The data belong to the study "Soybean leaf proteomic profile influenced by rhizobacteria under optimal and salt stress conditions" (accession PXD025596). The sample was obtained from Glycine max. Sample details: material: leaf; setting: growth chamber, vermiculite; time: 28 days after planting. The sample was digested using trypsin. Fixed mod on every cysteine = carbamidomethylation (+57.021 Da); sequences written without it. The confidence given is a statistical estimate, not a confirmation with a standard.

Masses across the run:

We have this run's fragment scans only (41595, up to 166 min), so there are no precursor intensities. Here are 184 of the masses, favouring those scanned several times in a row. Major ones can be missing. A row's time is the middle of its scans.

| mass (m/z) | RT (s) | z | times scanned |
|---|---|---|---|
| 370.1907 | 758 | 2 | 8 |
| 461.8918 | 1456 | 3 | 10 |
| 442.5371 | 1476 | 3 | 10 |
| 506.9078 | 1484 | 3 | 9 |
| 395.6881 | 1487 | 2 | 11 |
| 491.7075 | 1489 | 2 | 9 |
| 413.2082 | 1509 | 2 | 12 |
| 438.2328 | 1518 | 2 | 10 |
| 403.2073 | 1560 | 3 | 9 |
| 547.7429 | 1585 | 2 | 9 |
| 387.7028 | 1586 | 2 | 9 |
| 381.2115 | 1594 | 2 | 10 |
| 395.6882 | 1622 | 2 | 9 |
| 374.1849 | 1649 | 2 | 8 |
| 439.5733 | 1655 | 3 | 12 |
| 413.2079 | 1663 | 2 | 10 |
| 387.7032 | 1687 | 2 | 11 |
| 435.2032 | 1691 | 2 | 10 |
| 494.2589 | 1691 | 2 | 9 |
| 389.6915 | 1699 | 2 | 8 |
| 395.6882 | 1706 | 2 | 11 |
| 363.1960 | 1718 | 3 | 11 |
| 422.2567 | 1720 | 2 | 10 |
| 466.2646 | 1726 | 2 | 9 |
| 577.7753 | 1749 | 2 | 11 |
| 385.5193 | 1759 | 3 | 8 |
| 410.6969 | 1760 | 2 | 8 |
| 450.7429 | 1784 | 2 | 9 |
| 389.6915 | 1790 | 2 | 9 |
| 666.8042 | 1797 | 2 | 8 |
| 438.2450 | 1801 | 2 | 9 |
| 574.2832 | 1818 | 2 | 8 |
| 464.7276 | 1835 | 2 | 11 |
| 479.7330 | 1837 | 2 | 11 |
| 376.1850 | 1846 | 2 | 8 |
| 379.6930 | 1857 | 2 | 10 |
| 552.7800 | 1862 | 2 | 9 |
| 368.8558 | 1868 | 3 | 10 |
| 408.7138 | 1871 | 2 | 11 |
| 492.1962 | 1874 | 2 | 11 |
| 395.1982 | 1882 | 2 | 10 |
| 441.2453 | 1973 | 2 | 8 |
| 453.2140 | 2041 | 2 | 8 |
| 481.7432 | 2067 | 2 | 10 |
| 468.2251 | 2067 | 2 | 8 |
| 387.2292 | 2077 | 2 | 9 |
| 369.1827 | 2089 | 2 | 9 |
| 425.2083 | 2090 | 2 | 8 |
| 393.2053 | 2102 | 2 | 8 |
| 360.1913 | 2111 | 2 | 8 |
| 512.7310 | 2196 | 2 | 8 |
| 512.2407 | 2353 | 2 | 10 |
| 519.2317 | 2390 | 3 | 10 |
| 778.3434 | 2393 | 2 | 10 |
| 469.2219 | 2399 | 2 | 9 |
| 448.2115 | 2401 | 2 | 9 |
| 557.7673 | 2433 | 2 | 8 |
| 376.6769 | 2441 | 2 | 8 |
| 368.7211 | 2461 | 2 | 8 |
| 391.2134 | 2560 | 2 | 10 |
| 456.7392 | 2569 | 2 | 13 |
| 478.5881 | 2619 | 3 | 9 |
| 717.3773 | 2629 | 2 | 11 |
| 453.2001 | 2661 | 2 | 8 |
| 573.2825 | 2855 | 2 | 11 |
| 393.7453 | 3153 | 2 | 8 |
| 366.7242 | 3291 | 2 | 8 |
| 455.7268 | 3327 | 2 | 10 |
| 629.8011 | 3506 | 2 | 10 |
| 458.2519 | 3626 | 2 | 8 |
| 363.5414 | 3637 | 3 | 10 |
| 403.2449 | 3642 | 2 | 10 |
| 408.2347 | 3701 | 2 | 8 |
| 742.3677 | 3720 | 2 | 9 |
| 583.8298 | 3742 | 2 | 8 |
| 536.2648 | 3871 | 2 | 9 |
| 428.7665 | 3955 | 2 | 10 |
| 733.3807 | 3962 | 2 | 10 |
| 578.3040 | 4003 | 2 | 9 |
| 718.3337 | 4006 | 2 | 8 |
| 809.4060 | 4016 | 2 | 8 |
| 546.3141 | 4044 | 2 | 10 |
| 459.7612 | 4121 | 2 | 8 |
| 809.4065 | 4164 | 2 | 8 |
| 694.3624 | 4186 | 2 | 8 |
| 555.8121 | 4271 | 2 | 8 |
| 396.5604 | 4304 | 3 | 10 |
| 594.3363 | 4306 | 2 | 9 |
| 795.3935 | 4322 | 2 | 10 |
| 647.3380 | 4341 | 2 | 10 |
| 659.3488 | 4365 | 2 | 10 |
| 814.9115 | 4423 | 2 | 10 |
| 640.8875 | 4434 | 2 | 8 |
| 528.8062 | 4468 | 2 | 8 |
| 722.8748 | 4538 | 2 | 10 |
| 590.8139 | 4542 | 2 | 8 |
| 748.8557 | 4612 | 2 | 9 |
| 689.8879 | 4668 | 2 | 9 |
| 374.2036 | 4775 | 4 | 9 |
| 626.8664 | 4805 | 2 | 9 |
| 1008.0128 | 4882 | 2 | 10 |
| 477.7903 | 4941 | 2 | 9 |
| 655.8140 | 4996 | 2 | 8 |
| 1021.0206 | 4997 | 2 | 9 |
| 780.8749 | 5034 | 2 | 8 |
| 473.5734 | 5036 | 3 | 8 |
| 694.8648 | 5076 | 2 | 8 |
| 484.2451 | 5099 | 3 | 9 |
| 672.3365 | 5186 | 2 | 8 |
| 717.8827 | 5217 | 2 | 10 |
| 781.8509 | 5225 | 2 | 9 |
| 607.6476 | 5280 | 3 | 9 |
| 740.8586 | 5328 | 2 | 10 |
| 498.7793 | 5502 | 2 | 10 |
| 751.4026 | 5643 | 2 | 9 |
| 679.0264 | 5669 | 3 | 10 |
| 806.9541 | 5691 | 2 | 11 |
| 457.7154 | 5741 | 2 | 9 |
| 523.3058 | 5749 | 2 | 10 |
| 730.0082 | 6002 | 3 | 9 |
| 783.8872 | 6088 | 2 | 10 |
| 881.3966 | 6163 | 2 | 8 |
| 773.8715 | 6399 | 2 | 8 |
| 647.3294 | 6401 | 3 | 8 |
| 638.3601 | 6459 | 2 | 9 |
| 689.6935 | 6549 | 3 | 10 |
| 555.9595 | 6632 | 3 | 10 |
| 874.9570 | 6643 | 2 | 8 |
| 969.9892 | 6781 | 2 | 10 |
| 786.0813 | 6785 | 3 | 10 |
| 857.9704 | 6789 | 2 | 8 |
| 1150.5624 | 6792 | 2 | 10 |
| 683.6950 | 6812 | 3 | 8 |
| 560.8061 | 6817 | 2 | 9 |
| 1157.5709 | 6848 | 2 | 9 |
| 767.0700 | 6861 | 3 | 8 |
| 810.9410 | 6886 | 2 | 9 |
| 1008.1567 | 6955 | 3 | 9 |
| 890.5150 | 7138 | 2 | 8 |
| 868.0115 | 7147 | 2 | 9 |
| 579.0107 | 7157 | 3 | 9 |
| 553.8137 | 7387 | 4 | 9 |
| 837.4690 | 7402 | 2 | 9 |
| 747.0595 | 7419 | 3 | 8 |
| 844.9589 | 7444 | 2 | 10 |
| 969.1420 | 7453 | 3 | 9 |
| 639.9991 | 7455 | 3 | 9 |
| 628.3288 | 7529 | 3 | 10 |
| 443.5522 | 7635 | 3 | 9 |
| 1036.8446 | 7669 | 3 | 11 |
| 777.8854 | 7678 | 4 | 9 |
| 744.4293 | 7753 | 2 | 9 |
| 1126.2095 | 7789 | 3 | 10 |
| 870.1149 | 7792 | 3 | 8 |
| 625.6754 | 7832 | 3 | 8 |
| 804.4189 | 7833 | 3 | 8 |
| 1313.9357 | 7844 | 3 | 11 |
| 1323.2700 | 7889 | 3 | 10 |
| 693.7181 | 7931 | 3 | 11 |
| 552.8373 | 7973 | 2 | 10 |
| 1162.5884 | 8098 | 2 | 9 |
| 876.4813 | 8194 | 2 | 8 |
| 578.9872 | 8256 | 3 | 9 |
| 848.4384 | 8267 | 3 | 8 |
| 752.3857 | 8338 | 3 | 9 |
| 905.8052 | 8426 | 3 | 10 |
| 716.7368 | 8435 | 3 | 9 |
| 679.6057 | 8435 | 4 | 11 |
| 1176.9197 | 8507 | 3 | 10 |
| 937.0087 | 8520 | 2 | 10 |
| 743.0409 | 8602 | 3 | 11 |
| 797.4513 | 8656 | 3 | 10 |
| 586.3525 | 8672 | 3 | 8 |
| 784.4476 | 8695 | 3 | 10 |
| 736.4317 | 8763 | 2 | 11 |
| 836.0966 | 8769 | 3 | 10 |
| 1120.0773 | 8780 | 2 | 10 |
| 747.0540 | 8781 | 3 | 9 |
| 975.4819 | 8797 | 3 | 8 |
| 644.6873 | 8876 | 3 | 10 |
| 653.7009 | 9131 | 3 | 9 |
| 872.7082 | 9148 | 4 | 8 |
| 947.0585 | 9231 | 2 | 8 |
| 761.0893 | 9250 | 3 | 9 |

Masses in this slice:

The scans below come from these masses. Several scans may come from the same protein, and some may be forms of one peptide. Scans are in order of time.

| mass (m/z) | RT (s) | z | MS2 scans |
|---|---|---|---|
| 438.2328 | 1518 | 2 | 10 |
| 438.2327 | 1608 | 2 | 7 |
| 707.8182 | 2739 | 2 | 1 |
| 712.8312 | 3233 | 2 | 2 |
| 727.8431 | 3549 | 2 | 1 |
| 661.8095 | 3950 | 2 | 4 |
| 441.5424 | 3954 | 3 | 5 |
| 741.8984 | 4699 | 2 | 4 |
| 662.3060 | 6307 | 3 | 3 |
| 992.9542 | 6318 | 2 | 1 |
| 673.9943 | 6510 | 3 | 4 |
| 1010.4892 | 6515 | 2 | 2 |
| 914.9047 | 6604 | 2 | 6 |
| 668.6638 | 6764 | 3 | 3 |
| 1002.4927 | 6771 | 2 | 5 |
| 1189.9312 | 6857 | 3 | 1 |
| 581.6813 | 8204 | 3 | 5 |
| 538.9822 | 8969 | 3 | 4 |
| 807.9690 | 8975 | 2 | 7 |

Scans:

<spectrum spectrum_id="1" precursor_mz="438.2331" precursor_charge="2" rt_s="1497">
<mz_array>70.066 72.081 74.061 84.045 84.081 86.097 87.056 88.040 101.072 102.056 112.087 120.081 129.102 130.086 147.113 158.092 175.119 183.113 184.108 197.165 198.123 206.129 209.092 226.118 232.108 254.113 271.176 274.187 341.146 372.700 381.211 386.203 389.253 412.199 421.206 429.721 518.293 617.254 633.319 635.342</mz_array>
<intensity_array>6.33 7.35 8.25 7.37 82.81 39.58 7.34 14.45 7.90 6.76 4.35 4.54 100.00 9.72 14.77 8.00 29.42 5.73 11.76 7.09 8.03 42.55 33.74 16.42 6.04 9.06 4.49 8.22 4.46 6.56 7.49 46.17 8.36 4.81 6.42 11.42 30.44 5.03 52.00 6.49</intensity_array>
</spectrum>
Top candidate: NKDETLR
Confidence: 99%
Source protein: Linoleate 9S-lipoxygenase-4 (LOX1.5, P38417)
Peak labels: y1 at 175.119, y3 at 389.253, y4 at 518.293, y5 at 633.319, y6^2+ at 381.211, y1-NH3 at 158.092, y2-NH3 at 271.176, y6-NH3^2+ at 372.700, b2-NH3 at 226.118, b3-NH3 at 341.146, a1 at 87.056, p-NH3^2+ at 429.721, immonium T at 74.061, immonium E-H2O at 84.045, immonium K-NH3 at 84.081, immonium L/I at 86.097, immonium D at 88.040, immonium E at 102.056, immonium R-NH3 at 112.087

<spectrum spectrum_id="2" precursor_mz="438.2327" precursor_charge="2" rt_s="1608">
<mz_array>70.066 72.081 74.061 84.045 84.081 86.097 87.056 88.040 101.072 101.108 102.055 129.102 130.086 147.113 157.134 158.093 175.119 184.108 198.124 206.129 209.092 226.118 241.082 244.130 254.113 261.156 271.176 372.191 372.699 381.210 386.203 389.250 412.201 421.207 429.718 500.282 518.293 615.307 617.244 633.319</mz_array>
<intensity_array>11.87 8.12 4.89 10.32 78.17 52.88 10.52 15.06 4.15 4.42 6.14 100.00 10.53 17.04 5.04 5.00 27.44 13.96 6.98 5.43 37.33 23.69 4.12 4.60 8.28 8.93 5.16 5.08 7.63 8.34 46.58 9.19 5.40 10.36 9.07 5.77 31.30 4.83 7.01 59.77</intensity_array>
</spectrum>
Same precursor as scan 1, but 2 min later. Recurring here: that scan's y1, y3, y4, y5 and y6^2+.
Top candidate: NKDETLR
Confidence: 98%
Source protein: Linoleate 9S-lipoxygenase-4 (LOX1.5, P38417)
Peak labels: y1 at 175.119, y3 at 389.250, y4 at 518.293, y5 at 633.319, y6^2+ at 381.210, y1-NH3 at 158.093, y2-NH3 at 271.176, y4-H2O at 500.282, y5-H2O at 615.307, y6-NH3^2+ at 372.699, b2-NH3 at 226.118, a1 at 87.056, p-NH3^2+ at 429.718, immonium T at 74.061, immonium E-H2O at 84.045, immonium K-NH3 at 84.081, immonium L/I at 86.097, immonium D at 88.040, immonium K at 101.108, immonium E at 102.055

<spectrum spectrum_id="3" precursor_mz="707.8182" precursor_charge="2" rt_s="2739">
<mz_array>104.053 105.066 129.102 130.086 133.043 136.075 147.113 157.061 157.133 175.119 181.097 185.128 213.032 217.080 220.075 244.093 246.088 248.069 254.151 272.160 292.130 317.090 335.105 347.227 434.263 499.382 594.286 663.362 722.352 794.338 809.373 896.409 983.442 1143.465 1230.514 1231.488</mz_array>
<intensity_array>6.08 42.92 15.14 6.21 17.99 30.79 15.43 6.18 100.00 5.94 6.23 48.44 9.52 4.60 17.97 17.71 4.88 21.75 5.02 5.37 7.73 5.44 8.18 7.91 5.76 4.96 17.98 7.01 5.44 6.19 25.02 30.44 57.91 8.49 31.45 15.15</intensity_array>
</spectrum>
Top candidate: ALSCSSSQCSSLK
Confidence: 99%
Source protein: Peptidase A1 domain-containing protein (LOC100789240, A0A0R0GAQ0)
Peak labels: y1 at 147.113, y3 at 347.227, y4 at 434.263, y5 at 594.286, y6 at 722.352, y7 at 809.373, y8 at 896.409, y9 at 983.442, y10 at 1143.465, y11 at 1230.514, b2 at 185.128, b3 at 272.160, y1-H2O at 129.102, y1-NH3 at 130.086, b3-H2O at 254.151, a2 at 157.133, int SC-CO at 220.075, int SC at 248.069, immonium C(cam) at 133.043

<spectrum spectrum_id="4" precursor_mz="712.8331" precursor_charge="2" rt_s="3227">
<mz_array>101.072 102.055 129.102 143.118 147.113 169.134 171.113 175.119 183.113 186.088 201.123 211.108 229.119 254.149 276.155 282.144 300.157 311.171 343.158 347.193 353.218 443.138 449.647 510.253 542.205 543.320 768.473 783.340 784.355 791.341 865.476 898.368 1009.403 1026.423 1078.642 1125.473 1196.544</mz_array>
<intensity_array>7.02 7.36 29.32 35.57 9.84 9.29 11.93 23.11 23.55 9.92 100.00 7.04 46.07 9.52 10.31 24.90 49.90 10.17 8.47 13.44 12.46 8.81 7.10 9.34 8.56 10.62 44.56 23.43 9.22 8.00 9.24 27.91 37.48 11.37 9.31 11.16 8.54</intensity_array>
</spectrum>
Top candidate: EVAVQDGTDYAEK
Confidence: 99%
Source protein: Uncharacterized protein (LOC100305769, A0A0R0I3Y8)
Peak labels: y1 at 147.113, y2 at 276.155, y3 at 347.193, y4 at 510.253, y7 at 783.340, y8 at 898.368, y9 at 1026.423, y11 at 1196.544, b2 at 229.119, b3 at 300.157, y1-H2O at 129.102, y9-NH3 at 1009.403, b2-H2O at 211.108, b3-H2O at 282.144, a1 at 102.055, a2 at 201.123, int VA-CO at 143.118, int VA at 171.113, int VQD at 343.158, immonium Q at 101.072

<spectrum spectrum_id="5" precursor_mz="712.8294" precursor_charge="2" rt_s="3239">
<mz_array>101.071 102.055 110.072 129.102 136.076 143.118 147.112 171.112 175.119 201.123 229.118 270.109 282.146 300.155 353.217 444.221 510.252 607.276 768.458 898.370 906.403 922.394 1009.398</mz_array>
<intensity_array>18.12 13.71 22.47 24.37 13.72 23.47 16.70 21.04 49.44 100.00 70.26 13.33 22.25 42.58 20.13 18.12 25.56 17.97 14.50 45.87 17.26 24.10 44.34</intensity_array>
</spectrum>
The same precursor as scan 4 and at about the same time. The peaks in common include scan 4's b2, b3, y1, y4 and y8.
Top candidate: EVAVQDGTDYAEK
Confidence: 90%
Source protein: Uncharacterized protein (LOC100305769, A0A0R0I3Y8)
Peak labels: y1 at 147.112, y4 at 510.252, y8 at 898.370, b2 at 229.118, b3 at 300.155, y1-H2O at 129.102, y5-H2O at 607.276, y9-NH3 at 1009.398, b3-H2O at 282.146, a1 at 102.055, a2 at 201.123, int VA-CO at 143.118, int VA at 171.112, immonium Q at 101.071, immonium Y at 136.076

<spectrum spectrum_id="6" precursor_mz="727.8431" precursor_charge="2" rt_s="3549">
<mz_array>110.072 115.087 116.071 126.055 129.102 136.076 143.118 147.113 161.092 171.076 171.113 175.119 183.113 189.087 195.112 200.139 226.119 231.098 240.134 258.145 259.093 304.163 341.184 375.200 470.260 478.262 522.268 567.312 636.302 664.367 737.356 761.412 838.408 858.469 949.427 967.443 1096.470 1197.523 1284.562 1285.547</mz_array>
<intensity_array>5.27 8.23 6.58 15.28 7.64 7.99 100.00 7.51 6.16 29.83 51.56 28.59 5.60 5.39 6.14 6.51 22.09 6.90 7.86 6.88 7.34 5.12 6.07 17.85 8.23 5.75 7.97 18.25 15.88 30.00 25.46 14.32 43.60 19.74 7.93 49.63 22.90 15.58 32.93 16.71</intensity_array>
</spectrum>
Top candidate: AVSTEETTNFAER
Confidence: 99%
Source protein: Ras-related protein RABA1f (LOC100306448, A0A0R0HYT3)
Peak labels: y1 at 175.119, y2 at 304.163, y3 at 375.200, y4 at 522.268, y5 at 636.302, y6 at 737.356, y7 at 838.408, y8 at 967.443, y9 at 1096.470, y10 at 1197.523, y11 at 1284.562, b2 at 171.113, b3 at 258.145, y8-H2O at 949.427, b3-H2O at 240.134, b4-H2O at 341.184, a2 at 143.118, int ST-CO at 161.092, int ST-H2O at 171.076, int ST at 189.087, int TE at 231.098, int EE at 259.093

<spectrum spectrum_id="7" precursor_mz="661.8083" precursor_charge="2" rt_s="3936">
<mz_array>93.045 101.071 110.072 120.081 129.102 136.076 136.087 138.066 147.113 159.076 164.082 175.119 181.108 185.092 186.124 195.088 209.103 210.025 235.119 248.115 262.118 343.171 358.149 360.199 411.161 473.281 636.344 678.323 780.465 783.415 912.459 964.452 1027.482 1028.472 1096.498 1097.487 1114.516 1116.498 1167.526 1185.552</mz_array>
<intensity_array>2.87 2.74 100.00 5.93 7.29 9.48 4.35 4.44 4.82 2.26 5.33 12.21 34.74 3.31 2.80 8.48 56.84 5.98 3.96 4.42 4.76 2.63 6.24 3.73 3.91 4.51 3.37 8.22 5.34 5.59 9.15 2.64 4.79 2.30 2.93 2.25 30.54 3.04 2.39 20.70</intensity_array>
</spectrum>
Top candidate: HASDEFYLGQR
Confidence: 99%
Source protein: Linoleate 9S-lipoxygenase-4 (LOX1.5, P38417)
Peak labels: y1 at 175.119, y3 at 360.199, y4 at 473.281, y5 at 636.344, y6 at 783.415, y7 at 912.459, y8 at 1027.482, y9 at 1114.516, y10 at 1185.552, b2 at 209.103, b4 at 411.161, y3-NH3 at 343.171, y9-H2O at 1096.498, y9-NH3 at 1097.487, a2 at 181.108, int AS at 159.076, immonium Q at 101.071, immonium H at 110.072, immonium F at 120.081, immonium Y at 136.076

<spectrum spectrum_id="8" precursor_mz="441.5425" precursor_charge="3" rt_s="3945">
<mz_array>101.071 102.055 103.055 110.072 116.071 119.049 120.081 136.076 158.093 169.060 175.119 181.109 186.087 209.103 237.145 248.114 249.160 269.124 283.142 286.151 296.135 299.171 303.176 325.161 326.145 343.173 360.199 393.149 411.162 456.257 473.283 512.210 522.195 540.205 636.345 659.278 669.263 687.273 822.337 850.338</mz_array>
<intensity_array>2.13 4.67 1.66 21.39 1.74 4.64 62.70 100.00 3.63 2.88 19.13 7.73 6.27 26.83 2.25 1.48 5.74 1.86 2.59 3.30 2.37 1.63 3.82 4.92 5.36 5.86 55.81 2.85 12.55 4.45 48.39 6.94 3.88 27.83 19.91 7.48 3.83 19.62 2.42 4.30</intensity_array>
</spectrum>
Same neutral mass as scan 7, at another charge and at about the same time. Shared peaks include scan 7's b2, b4, y1, y3, y4 and y5.
Top candidate: HASDEFYLGQR
Confidence: 99%
Source protein: Linoleate 9S-lipoxygenase-4 (LOX1.5, P38417)
Peak labels: y1 at 175.119, y2 at 303.176, y3 at 360.199, y4 at 473.283, y4^2+ at 237.145, y5 at 636.345, b2 at 209.103, b3 at 296.135, b4 at 411.162, b5 at 540.205, b6 at 687.273, b7 at 850.338, y1-NH3 at 158.093, y2-NH3 at 286.151, y3-NH3 at 343.173, y4-NH3 at 456.257, b4-H2O at 393.149, b5-H2O at 522.195, b6-H2O at 669.263, a2 at 181.109, a5 at 512.210, a6 at 659.278, a7 at 822.337, int GQ at 186.087, int LGQ at 299.171, immonium Q at 101.071, immonium E at 102.055, immonium H at 110.072, immonium F at 120.081, immonium Y at 136.076

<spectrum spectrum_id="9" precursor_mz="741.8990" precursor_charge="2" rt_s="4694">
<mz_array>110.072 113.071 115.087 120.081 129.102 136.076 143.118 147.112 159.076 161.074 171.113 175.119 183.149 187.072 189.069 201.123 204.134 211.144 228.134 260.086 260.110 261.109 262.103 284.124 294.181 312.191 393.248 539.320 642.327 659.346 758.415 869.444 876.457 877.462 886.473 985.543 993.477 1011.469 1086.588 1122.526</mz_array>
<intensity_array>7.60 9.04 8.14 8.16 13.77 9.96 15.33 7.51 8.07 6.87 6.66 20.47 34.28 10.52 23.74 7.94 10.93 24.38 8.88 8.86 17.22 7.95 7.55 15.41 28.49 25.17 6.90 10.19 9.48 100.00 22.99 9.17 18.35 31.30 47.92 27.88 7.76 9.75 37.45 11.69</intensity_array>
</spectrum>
Top candidate: GEPLTVQVPGTQTR
Confidence: 99%
Source protein: UDP-glucuronate decarboxylase (LOC100819843, C6TKZ2)
Peak labels: y1 at 175.119, y6 at 659.346, y7 at 758.415, y8 at 886.473, y9 at 985.543, y10 at 1086.588, b2 at 187.072, b3 at 284.124, y8-NH3 at 869.444, a2 at 159.076, int PL-CO at 183.149, int TV at 201.123, int PL at 211.144, int VQ at 228.134, int PLT-H2O at 294.181, int PLT at 312.191, int PLTVQ at 539.320

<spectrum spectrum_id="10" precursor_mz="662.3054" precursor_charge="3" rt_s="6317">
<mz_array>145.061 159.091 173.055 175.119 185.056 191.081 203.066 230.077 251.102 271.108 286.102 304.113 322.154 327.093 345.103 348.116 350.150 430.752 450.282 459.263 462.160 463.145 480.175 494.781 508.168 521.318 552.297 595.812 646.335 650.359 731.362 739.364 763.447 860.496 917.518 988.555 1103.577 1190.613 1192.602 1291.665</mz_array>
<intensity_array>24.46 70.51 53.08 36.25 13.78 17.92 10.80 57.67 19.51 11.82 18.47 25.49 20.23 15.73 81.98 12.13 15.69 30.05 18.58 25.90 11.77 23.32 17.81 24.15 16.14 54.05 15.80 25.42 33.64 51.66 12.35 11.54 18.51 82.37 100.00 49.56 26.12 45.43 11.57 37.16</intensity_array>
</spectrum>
Top candidate: DGGDYWTSDAGPLEAFKR
Confidence: 99%
Source protein: Linoleate 9S-lipoxygenase-4 (LOX1.5, P38417)
Peak labels: y1 at 175.119, y3 at 450.282, y4 at 521.318, y5 at 650.359, y6 at 763.447, y7 at 860.496, y7^2+ at 430.752, y8 at 917.518, y8^2+ at 459.263, y9 at 988.555, y9^2+ at 494.781, y10 at 1103.577, y10^2+ at 552.297, y11 at 1190.613, y11^2+ at 595.812, y12 at 1291.665, y12^2+ at 646.335, b2 at 173.055, b3 at 230.077, b4 at 345.103, b5 at 508.168, b4-H2O at 327.093, a2 at 145.061, a5 at 480.175, int SD-H2O at 185.056, int SD at 203.066, int TSD-H2O at 286.102, int TSD at 304.113, int YW-CO at 322.154, int YW at 350.150, immonium W at 159.091

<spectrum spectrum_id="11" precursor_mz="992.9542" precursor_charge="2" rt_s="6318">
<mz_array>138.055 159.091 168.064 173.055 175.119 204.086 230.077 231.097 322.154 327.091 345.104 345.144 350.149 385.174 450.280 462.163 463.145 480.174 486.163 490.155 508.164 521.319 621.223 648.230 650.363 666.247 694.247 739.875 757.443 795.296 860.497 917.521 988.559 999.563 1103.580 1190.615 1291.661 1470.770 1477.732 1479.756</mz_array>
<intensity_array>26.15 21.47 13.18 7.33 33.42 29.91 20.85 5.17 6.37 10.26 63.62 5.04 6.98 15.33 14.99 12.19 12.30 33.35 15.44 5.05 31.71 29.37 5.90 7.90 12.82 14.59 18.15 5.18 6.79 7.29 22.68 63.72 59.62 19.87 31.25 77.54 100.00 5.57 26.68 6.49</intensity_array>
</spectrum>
The same neutral mass as scan 10, at another charge and at about the same time. The peaks in common include that scan's y4, y5, y7, y8, y9, y10, y11 and y12.
Top candidate: DGGDYWTSDAGPLEAFKR
Confidence: 99%
Source protein: Linoleate 9S-lipoxygenase-4 (LOX1.5, P38417)
Peak labels: y1 at 175.119, y3 at 450.280, y4 at 521.319, y5 at 650.363, y7 at 860.497, y8 at 917.521, y9 at 988.559, y10 at 1103.580, y11 at 1190.615, y12 at 1291.661, y13 at 1477.732, b2 at 173.055, b3 at 230.077, b4 at 345.104, b5 at 508.164, b6 at 694.247, b7 at 795.296, b4-H2O at 327.091, b5-H2O at 490.155, a5 at 480.174, a6 at 666.247, int YW-CO at 322.154, int YW at 350.149, immonium W at 159.091

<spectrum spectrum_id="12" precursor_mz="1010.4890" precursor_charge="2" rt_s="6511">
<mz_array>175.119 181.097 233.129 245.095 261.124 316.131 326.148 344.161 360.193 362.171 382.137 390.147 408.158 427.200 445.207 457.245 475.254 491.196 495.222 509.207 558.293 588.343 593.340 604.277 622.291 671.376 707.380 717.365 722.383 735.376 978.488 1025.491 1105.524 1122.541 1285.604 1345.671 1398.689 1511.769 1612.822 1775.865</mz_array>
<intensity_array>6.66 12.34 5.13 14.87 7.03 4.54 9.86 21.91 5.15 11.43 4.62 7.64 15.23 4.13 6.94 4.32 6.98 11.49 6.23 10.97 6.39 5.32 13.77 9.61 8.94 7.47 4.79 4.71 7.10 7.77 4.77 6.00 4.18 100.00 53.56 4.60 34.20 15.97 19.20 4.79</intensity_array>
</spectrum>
Top candidate: M(ox)PYTLLYPSSEEGLTFR
Confidence: 99%
Source protein: Linoleate 9S-lipoxygenase-4 (LOX1.5, P38417)
Peak labels: y1 at 175.119, y5 at 593.340, y6 at 722.383, y9 at 1025.491, y10 at 1122.541, y11 at 1285.604, y12 at 1398.689, y13 at 1511.769, y14 at 1612.822, b2 at 245.095, b3 at 408.158, b4 at 509.207, b5 at 622.291, b6 at 735.376, y10-NH3 at 1105.524, b2-CH4SO at 181.097, b3-CH4SO at 344.161, b3-H2O at 390.147, b4-CH4SO at 445.207, b4-H2O at 491.196, b5-CH4SO at 558.293, b5-H2O at 604.277, b6-CH4SO at 671.376, b6-H2O at 717.365, a6 at 707.380, p-CH4SO^2+ at 978.488, int PY-CO at 233.129, int PY at 261.124, int PYT at 362.171, int PYTL at 475.254, int PYTLL at 588.343

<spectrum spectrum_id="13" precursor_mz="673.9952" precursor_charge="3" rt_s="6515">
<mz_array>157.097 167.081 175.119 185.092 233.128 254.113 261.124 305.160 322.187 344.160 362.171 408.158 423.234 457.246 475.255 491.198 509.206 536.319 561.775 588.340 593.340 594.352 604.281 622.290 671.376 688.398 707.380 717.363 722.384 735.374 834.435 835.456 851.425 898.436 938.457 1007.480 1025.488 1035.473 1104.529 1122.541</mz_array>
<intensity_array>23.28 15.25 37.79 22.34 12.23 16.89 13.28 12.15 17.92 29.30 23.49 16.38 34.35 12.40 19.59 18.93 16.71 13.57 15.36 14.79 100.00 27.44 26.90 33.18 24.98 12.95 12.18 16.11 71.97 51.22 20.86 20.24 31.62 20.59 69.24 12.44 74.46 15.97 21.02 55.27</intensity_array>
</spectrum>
Same neutral mass as scan 12, in a different charge state and at about the same time. Recurring here: scan 12's b4, b5, b6, y1, y5, y6, y9 and y10.
Top candidate: M(ox)PYTLLYPSSEEGLTFR
Confidence: 99%
Source protein: Linoleate 9S-lipoxygenase-4 (LOX1.5, P38417)
Peak labels: y1 at 175.119, y2 at 322.187, y3 at 423.234, y4 at 536.319, y5 at 593.340, y6 at 722.384, y7 at 851.425, y8 at 938.457, y9 at 1025.488, y10 at 1122.541, y10^2+ at 561.775, b3 at 408.158, b4 at 509.206, b5 at 622.290, b6 at 735.374, b7 at 898.436, y2-NH3 at 305.160, y9-H2O at 1007.480, y10-H2O at 1104.529, b3-CH4SO at 344.160, b4-H2O at 491.198, b5-H2O at 604.281, b6-CH4SO at 671.376, b6-H2O at 717.363, b7-CH4SO at 834.435, a6 at 707.380, int PS-CO at 157.097, int PS-H2O at 167.081, int PS at 185.092, int PY-CO at 233.128, int PY at 261.124, int PYT at 362.171, int PYTL at 475.255, int PYTLL at 588.340

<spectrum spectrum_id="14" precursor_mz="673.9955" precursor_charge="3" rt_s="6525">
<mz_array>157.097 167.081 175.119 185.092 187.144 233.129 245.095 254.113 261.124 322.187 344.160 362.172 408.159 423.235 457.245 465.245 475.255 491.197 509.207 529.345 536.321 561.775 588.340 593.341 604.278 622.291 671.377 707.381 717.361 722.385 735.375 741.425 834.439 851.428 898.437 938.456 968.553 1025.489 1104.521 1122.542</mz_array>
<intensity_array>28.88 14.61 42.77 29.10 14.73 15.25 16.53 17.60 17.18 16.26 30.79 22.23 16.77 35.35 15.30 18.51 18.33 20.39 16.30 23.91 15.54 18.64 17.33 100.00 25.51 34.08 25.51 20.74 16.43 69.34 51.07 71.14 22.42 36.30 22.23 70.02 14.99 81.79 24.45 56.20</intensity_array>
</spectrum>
The same precursor as scan 13 and at about the same time. Shared peaks include scan 13's y4, y5, y6, y7, y8, y9, y10 and y10^2+.
Top candidate: M(ox)PYTLLYPSSEEGLTFR
Confidence: 99%
Source protein: Linoleate 9S-lipoxygenase-4 (LOX1.5, P38417)
Peak labels: y1 at 175.119, y2 at 322.187, y3 at 423.235, y4 at 536.321, y5 at 593.341, y6 at 722.385, y7 at 851.428, y8 at 938.456, y9 at 1025.489, y10 at 1122.542, y10^2+ at 561.775, b2 at 245.095, b3 at 408.159, b4 at 509.207, b5 at 622.291, b6 at 735.375, b7 at 898.437, b3-CH4SO at 344.160, b4-H2O at 491.197, b5-H2O at 604.278, b6-CH4SO at 671.377, b6-H2O at 717.361, b7-CH4SO at 834.439, a6 at 707.381, int PS-CO at 157.097, int PS-H2O at 167.081, int PS at 185.092, int PY-CO at 233.129, int PY at 261.124, int PYT at 362.172, int PYTL at 475.255, int PYTLL at 588.340

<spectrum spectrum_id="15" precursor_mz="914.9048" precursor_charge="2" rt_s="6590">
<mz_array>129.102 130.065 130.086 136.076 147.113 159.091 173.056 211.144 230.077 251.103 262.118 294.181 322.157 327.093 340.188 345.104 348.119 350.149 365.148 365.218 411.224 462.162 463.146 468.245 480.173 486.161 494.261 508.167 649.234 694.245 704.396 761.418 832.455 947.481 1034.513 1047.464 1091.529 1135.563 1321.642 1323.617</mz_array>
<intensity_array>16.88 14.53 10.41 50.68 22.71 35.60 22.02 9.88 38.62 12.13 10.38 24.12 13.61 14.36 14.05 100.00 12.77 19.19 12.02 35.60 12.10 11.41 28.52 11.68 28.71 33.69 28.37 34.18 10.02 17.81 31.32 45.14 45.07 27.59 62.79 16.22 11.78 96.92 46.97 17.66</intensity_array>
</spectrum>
Relative to scan 11, the neutral mass is about 156.10 Da lighter. Recurring here: scan 11's b2, b3, b4, b5 and b6. Moved by the same mass: scan 11's y3 to 294.181 (y2 here), y4 to 365.218 (y3 here), y5 to 494.261 (y4 here), y7 to 704.396 (y6 here), y8 to 761.418 (y7 here).
Top candidate: DGGDYWTSDAGPLEAFK
Confidence: 99%
Source protein: Linoleate 9S-lipoxygenase-4 (LOX1.5, P38417)
Peak labels: y1 at 147.113, y2 at 294.181, y3 at 365.218, y4 at 494.261, y6 at 704.396, y7 at 761.418, y8 at 832.455, y9 at 947.481, y10 at 1034.513, y11 at 1135.563, y12 at 1321.642, b2 at 173.056, b3 at 230.077, b4 at 345.104, b5 at 508.167, b6 at 694.245, y1-H2O at 129.102, y1-NH3 at 130.086, b4-H2O at 327.093, a5 at 480.173, int PL at 211.144, int YW-CO at 322.157, int PLE at 340.188, int YW at 350.149, int PLEA at 411.224, immonium Y at 136.076, immonium W at 159.091

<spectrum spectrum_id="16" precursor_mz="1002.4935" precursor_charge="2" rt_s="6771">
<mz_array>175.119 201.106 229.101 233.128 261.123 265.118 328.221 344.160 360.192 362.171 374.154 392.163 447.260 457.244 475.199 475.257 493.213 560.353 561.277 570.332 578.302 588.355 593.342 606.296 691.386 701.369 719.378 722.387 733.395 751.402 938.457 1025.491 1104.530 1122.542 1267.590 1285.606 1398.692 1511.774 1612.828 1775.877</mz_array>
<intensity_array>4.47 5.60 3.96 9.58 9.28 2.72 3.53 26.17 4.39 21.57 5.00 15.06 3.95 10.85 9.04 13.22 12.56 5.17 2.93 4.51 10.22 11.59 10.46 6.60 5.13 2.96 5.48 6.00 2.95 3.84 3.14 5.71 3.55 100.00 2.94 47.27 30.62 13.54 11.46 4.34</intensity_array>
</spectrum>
Against scan 12, this peptide measures about 15.99 Da lighter. The peaks in common include scan 12's y5, y6, y9, y10, y11, y12, y13 and y14. Shifted by that mass: that scan's b2 to 229.101, b3 to 392.163, b4 to 493.213, b5 to 606.296, b6 to 719.378.
Top candidate: MPYTLLYPSSEEGLTFR
Confidence: 99%
Source protein: Linoleate 9S-lipoxygenase-4 (LOX1.5, P38417)
Peak labels: y1 at 175.119, y5 at 593.342, y6 at 722.387, y8 at 938.457, y9 at 1025.491, y10 at 1122.542, y11 at 1285.606, y12 at 1398.692, y13 at 1511.774, y14 at 1612.828, y15 at 1775.877, b2 at 229.101, b3 at 392.163, b4 at 493.213, b5 at 606.296, b6 at 719.378, y10-H2O at 1104.530, y11-H2O at 1267.590, b3-H2O at 374.154, b4-H2O at 475.199, b6-H2O at 701.369, a2 at 201.106, a5 at 578.302, a6 at 691.386, int PY-CO at 233.128, int PY at 261.123, int YT at 265.118, int TLL at 328.221, int PYT-H2O at 344.160, int PYT at 362.171, int PYTL at 475.257, int PYTLLY at 751.402

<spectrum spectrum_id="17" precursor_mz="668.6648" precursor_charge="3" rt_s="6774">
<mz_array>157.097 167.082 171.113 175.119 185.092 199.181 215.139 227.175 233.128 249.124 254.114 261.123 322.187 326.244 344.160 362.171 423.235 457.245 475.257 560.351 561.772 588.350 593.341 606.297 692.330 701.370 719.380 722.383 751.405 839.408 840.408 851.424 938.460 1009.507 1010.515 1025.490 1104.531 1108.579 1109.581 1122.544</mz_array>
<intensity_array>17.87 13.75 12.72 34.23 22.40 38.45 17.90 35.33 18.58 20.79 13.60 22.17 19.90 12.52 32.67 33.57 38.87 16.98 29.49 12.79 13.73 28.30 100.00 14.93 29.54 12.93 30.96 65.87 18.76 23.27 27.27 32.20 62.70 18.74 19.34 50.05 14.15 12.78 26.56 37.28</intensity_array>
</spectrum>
Same neutral mass as scan 16, in a different charge state and at about the same time. Recurring here: scan 16's b5, b6, y1, y5, y6, y8, y9 and y10.
Top candidate: MPYTLLYPSSEEGLTFR
Confidence: 99%
Source protein: Linoleate 9S-lipoxygenase-4 (LOX1.5, P38417)
Peak labels: y1 at 175.119, y2 at 322.187, y3 at 423.235, y5 at 593.341, y6 at 722.383, y7 at 851.424, y8 at 938.460, y9 at 1025.490, y10 at 1122.544, y10^2+ at 561.772, b5 at 606.297, b6 at 719.380, y10-H2O at 1104.531, b6-H2O at 701.370, int PS-CO at 157.097, int PS-H2O at 167.082, int GL at 171.113, int PS at 185.092, int LL-CO at 199.181, int TL at 215.139, int LL at 227.175, int PY-CO at 233.128, int TF at 249.124, int PY at 261.123, int PYT-H2O at 344.160, int PYT at 362.171, int PYTL at 475.257, int PYTLLY at 751.405

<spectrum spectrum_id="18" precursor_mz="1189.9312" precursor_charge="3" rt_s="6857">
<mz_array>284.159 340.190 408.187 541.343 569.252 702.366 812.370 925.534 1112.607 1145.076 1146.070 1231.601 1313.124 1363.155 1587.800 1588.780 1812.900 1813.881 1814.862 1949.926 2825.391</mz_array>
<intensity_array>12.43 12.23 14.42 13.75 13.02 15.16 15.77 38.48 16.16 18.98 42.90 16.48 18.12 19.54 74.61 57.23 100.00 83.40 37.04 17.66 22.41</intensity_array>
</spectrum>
Top candidate: ILLTSTSEVYGDPLEHPQPESYWGNVNPIGVR
Confidence: 60%
Source protein: UDP-glucuronate decarboxylase (LOC100819843, C6TKZ2), if the peptide is right
Peak labels: y5 at 541.343, y9 at 925.534, y14 at 1587.800, y16 at 1812.900, y17 at 1949.926, y20^2+ at 1145.076, b23-H2O^2+ at 1313.124

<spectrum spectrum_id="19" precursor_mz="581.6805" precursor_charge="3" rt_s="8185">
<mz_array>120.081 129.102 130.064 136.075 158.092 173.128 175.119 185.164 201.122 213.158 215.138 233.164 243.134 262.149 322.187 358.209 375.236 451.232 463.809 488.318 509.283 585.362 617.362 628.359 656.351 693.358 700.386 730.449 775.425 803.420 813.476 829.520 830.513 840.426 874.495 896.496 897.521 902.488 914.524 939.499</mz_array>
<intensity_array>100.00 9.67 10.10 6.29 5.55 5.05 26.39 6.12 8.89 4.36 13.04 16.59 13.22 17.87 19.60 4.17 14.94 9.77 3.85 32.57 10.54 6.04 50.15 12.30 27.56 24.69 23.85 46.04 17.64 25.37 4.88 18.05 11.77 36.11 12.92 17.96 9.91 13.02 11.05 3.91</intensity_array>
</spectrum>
Top candidate: KETLIDLTVIEILSR
Confidence: 99%
Source protein: Linoleate 9S-lipoxygenase-4 (LOX1.5, P38417)
Peak labels: y1 at 175.119, y2 at 262.149, y3 at 375.236, y4 at 488.318, y5 at 617.362, y6 at 730.449, y7 at 829.520, b5 at 585.362, b6 at 700.386, b7 at 813.476, b8 at 914.524, b11^2+ at 628.359, y1-NH3 at 158.092, y3-NH3 at 358.209, b8-H2O at 896.496, int TV-CO at 173.128, int VI-CO at 185.164, int TV at 201.122, int VI at 213.158, int TL at 215.138, int IE at 243.134

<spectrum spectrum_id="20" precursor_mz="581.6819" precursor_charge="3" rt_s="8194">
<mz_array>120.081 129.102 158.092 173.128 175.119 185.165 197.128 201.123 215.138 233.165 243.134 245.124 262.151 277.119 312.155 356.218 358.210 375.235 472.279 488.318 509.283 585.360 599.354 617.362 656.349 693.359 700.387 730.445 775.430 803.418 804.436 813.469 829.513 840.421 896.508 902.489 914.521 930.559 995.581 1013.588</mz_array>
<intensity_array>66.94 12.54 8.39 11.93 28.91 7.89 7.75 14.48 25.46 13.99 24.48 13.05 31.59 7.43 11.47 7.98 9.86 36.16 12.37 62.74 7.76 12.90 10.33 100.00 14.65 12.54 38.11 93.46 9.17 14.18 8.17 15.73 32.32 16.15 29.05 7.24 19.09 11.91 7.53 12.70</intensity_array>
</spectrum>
Same precursor as scan 19 and at about the same time. The peaks in common include that scan's b8, y1, y2, y3, y4, y5, y6 and y7.
Top candidate: KETLIDLTVIEILSR
Confidence: 99%
Source protein: Linoleate 9S-lipoxygenase-4 (LOX1.5, P38417)
Peak labels: y1 at 175.119, y2 at 262.151, y3 at 375.235, y4 at 488.318, y5 at 617.362, y6 at 730.445, y7 at 829.513, y8 at 930.559, b4 at 472.279, b5 at 585.360, b6 at 700.387, b7 at 813.469, b8 at 914.521, b9 at 1013.588, y1-NH3 at 158.092, y2-NH3 at 245.124, y3-NH3 at 358.210, y5-H2O at 599.354, b8-H2O at 896.508, b9-H2O at 995.581, int TV-CO at 173.128, int TL-H2O at 197.128, int TV at 201.123, int TL at 215.138, int IE at 243.134, int IEI at 356.218

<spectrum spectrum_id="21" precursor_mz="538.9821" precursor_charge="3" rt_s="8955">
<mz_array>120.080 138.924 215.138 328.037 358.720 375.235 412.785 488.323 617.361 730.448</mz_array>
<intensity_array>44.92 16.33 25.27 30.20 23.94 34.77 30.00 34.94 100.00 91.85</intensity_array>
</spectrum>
Compared with scan 19, the neutral mass is about 128.10 Da lighter. Recurring here: scan 19's y3, y4, y5 and y6.
Top candidate: ETLIDLTVIEILSR
Confidence: 90%
Source protein: Linoleate 9S-lipoxygenase-4 (LOX1.5, P38417)
Peak labels: y3 at 375.235, y4 at 488.323, y5 at 617.361, y6 at 730.448, int TL at 215.138

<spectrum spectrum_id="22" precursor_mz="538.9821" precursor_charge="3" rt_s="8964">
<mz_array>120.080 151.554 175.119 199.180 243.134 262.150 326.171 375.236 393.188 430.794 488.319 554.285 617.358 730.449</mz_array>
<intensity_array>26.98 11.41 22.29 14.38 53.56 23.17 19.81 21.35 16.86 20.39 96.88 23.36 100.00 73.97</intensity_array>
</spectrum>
The same precursor as scan 21 and at about the same time. Recurring here: that scan's y3, y4, y5 and y6.
Top candidate: ETLIDLTVIEILSR
Confidence: 90%
Source protein: Linoleate 9S-lipoxygenase-4 (LOX1.5, P38417)
Peak labels: y1 at 175.119, y2 at 262.150, y3 at 375.236, y4 at 488.319, y5 at 617.358, y6 at 730.449, b3-H2O at 326.171, b5-H2O at 554.285, int IE at 243.134

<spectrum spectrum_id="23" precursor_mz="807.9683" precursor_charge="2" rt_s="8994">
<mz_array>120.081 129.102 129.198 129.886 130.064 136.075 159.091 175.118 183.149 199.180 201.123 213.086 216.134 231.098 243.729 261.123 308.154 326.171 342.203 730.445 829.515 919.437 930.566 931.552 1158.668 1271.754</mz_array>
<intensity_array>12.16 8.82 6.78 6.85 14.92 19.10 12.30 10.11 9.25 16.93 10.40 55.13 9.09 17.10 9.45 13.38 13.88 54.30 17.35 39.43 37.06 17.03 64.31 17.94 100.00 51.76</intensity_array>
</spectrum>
Against scan 19, this peptide measures about 128.10 Da lighter. The peaks in common include that scan's y1, y6 and y7.
Top candidate: ETLIDLTVIEILSR
Confidence: 99%
Source protein: Linoleate 9S-lipoxygenase-4 (LOX1.5, P38417)
Peak labels: y1 at 175.118, y6 at 730.445, y7 at 829.515, y8 at 930.566, y10 at 1158.668, y11 at 1271.754, b2 at 231.098, b2-H2O at 213.086, b3-H2O at 326.171, int TV at 201.123, int LID at 342.203

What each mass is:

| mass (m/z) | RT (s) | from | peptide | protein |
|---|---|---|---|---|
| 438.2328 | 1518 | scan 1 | NKDETLR | LOX1.5 |
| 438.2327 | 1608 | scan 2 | NKDETLR | LOX1.5 |
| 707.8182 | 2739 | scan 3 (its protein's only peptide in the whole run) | ALSCSSSQCSSLK | Peptidase A1 domain-containing protein (A0A0R0GAQ0) (rests on one peptide) |
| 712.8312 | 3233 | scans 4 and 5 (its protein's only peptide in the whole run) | EVAVQDGTDYAEK | Uncharacterized protein (A0A0R0I3Y8) (rests on one peptide) |
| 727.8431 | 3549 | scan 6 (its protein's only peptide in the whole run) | AVSTEETTNFAER | Ras-related protein RABA1f (A0A0R0HYT3) (rests on one peptide) |
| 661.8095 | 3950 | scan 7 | HASDEFYLGQR | LOX1.5 |
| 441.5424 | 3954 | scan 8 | HASDEFYLGQR | LOX1.5 |
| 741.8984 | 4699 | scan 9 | GEPLTVQVPGTQTR | UDP-glucuronate decarboxylase (C6TKZ2) |
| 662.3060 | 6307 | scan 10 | DGGDYWTSDAGPLEAFKR | LOX1.5 |
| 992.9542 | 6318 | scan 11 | DGGDYWTSDAGPLEAFKR | LOX1.5 |
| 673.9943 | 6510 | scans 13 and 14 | M(ox)PYTLLYPSSEEGLTFR | LOX1.5 |
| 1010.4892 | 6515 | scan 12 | M(ox)PYTLLYPSSEEGLTFR | LOX1.5 |
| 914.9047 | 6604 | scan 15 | DGGDYWTSDAGPLEAFK | LOX1.5 |
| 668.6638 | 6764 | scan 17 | MPYTLLYPSSEEGLTFR | LOX1.5 |
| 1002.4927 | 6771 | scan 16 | MPYTLLYPSSEEGLTFR | LOX1.5 |
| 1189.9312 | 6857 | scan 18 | ILLTSTSEVYGDPLEHPQPESYWGNVNPIGVR (uncertain) | UDP-glucuronate decarboxylase (C6TKZ2), if the peptide is right |
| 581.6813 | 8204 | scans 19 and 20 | KETLIDLTVIEILSR | LOX1.5 |
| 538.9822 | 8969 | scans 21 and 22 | ETLIDLTVIEILSR | LOX1.5 |
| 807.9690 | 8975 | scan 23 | ETLIDLTVIEILSR | LOX1.5 |

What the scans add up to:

- Scans 1, 2, 7, 8, 10, 11, 12, 13, 14, 15, 16, 17, 19, 20, 21, 22 and 23: 7 peptides of Linoleate 9S-lipoxygenase-4 (LOX1.5, P38417). These scans cover residues 756-799, 815-821 and 829-845 of its 853 residues.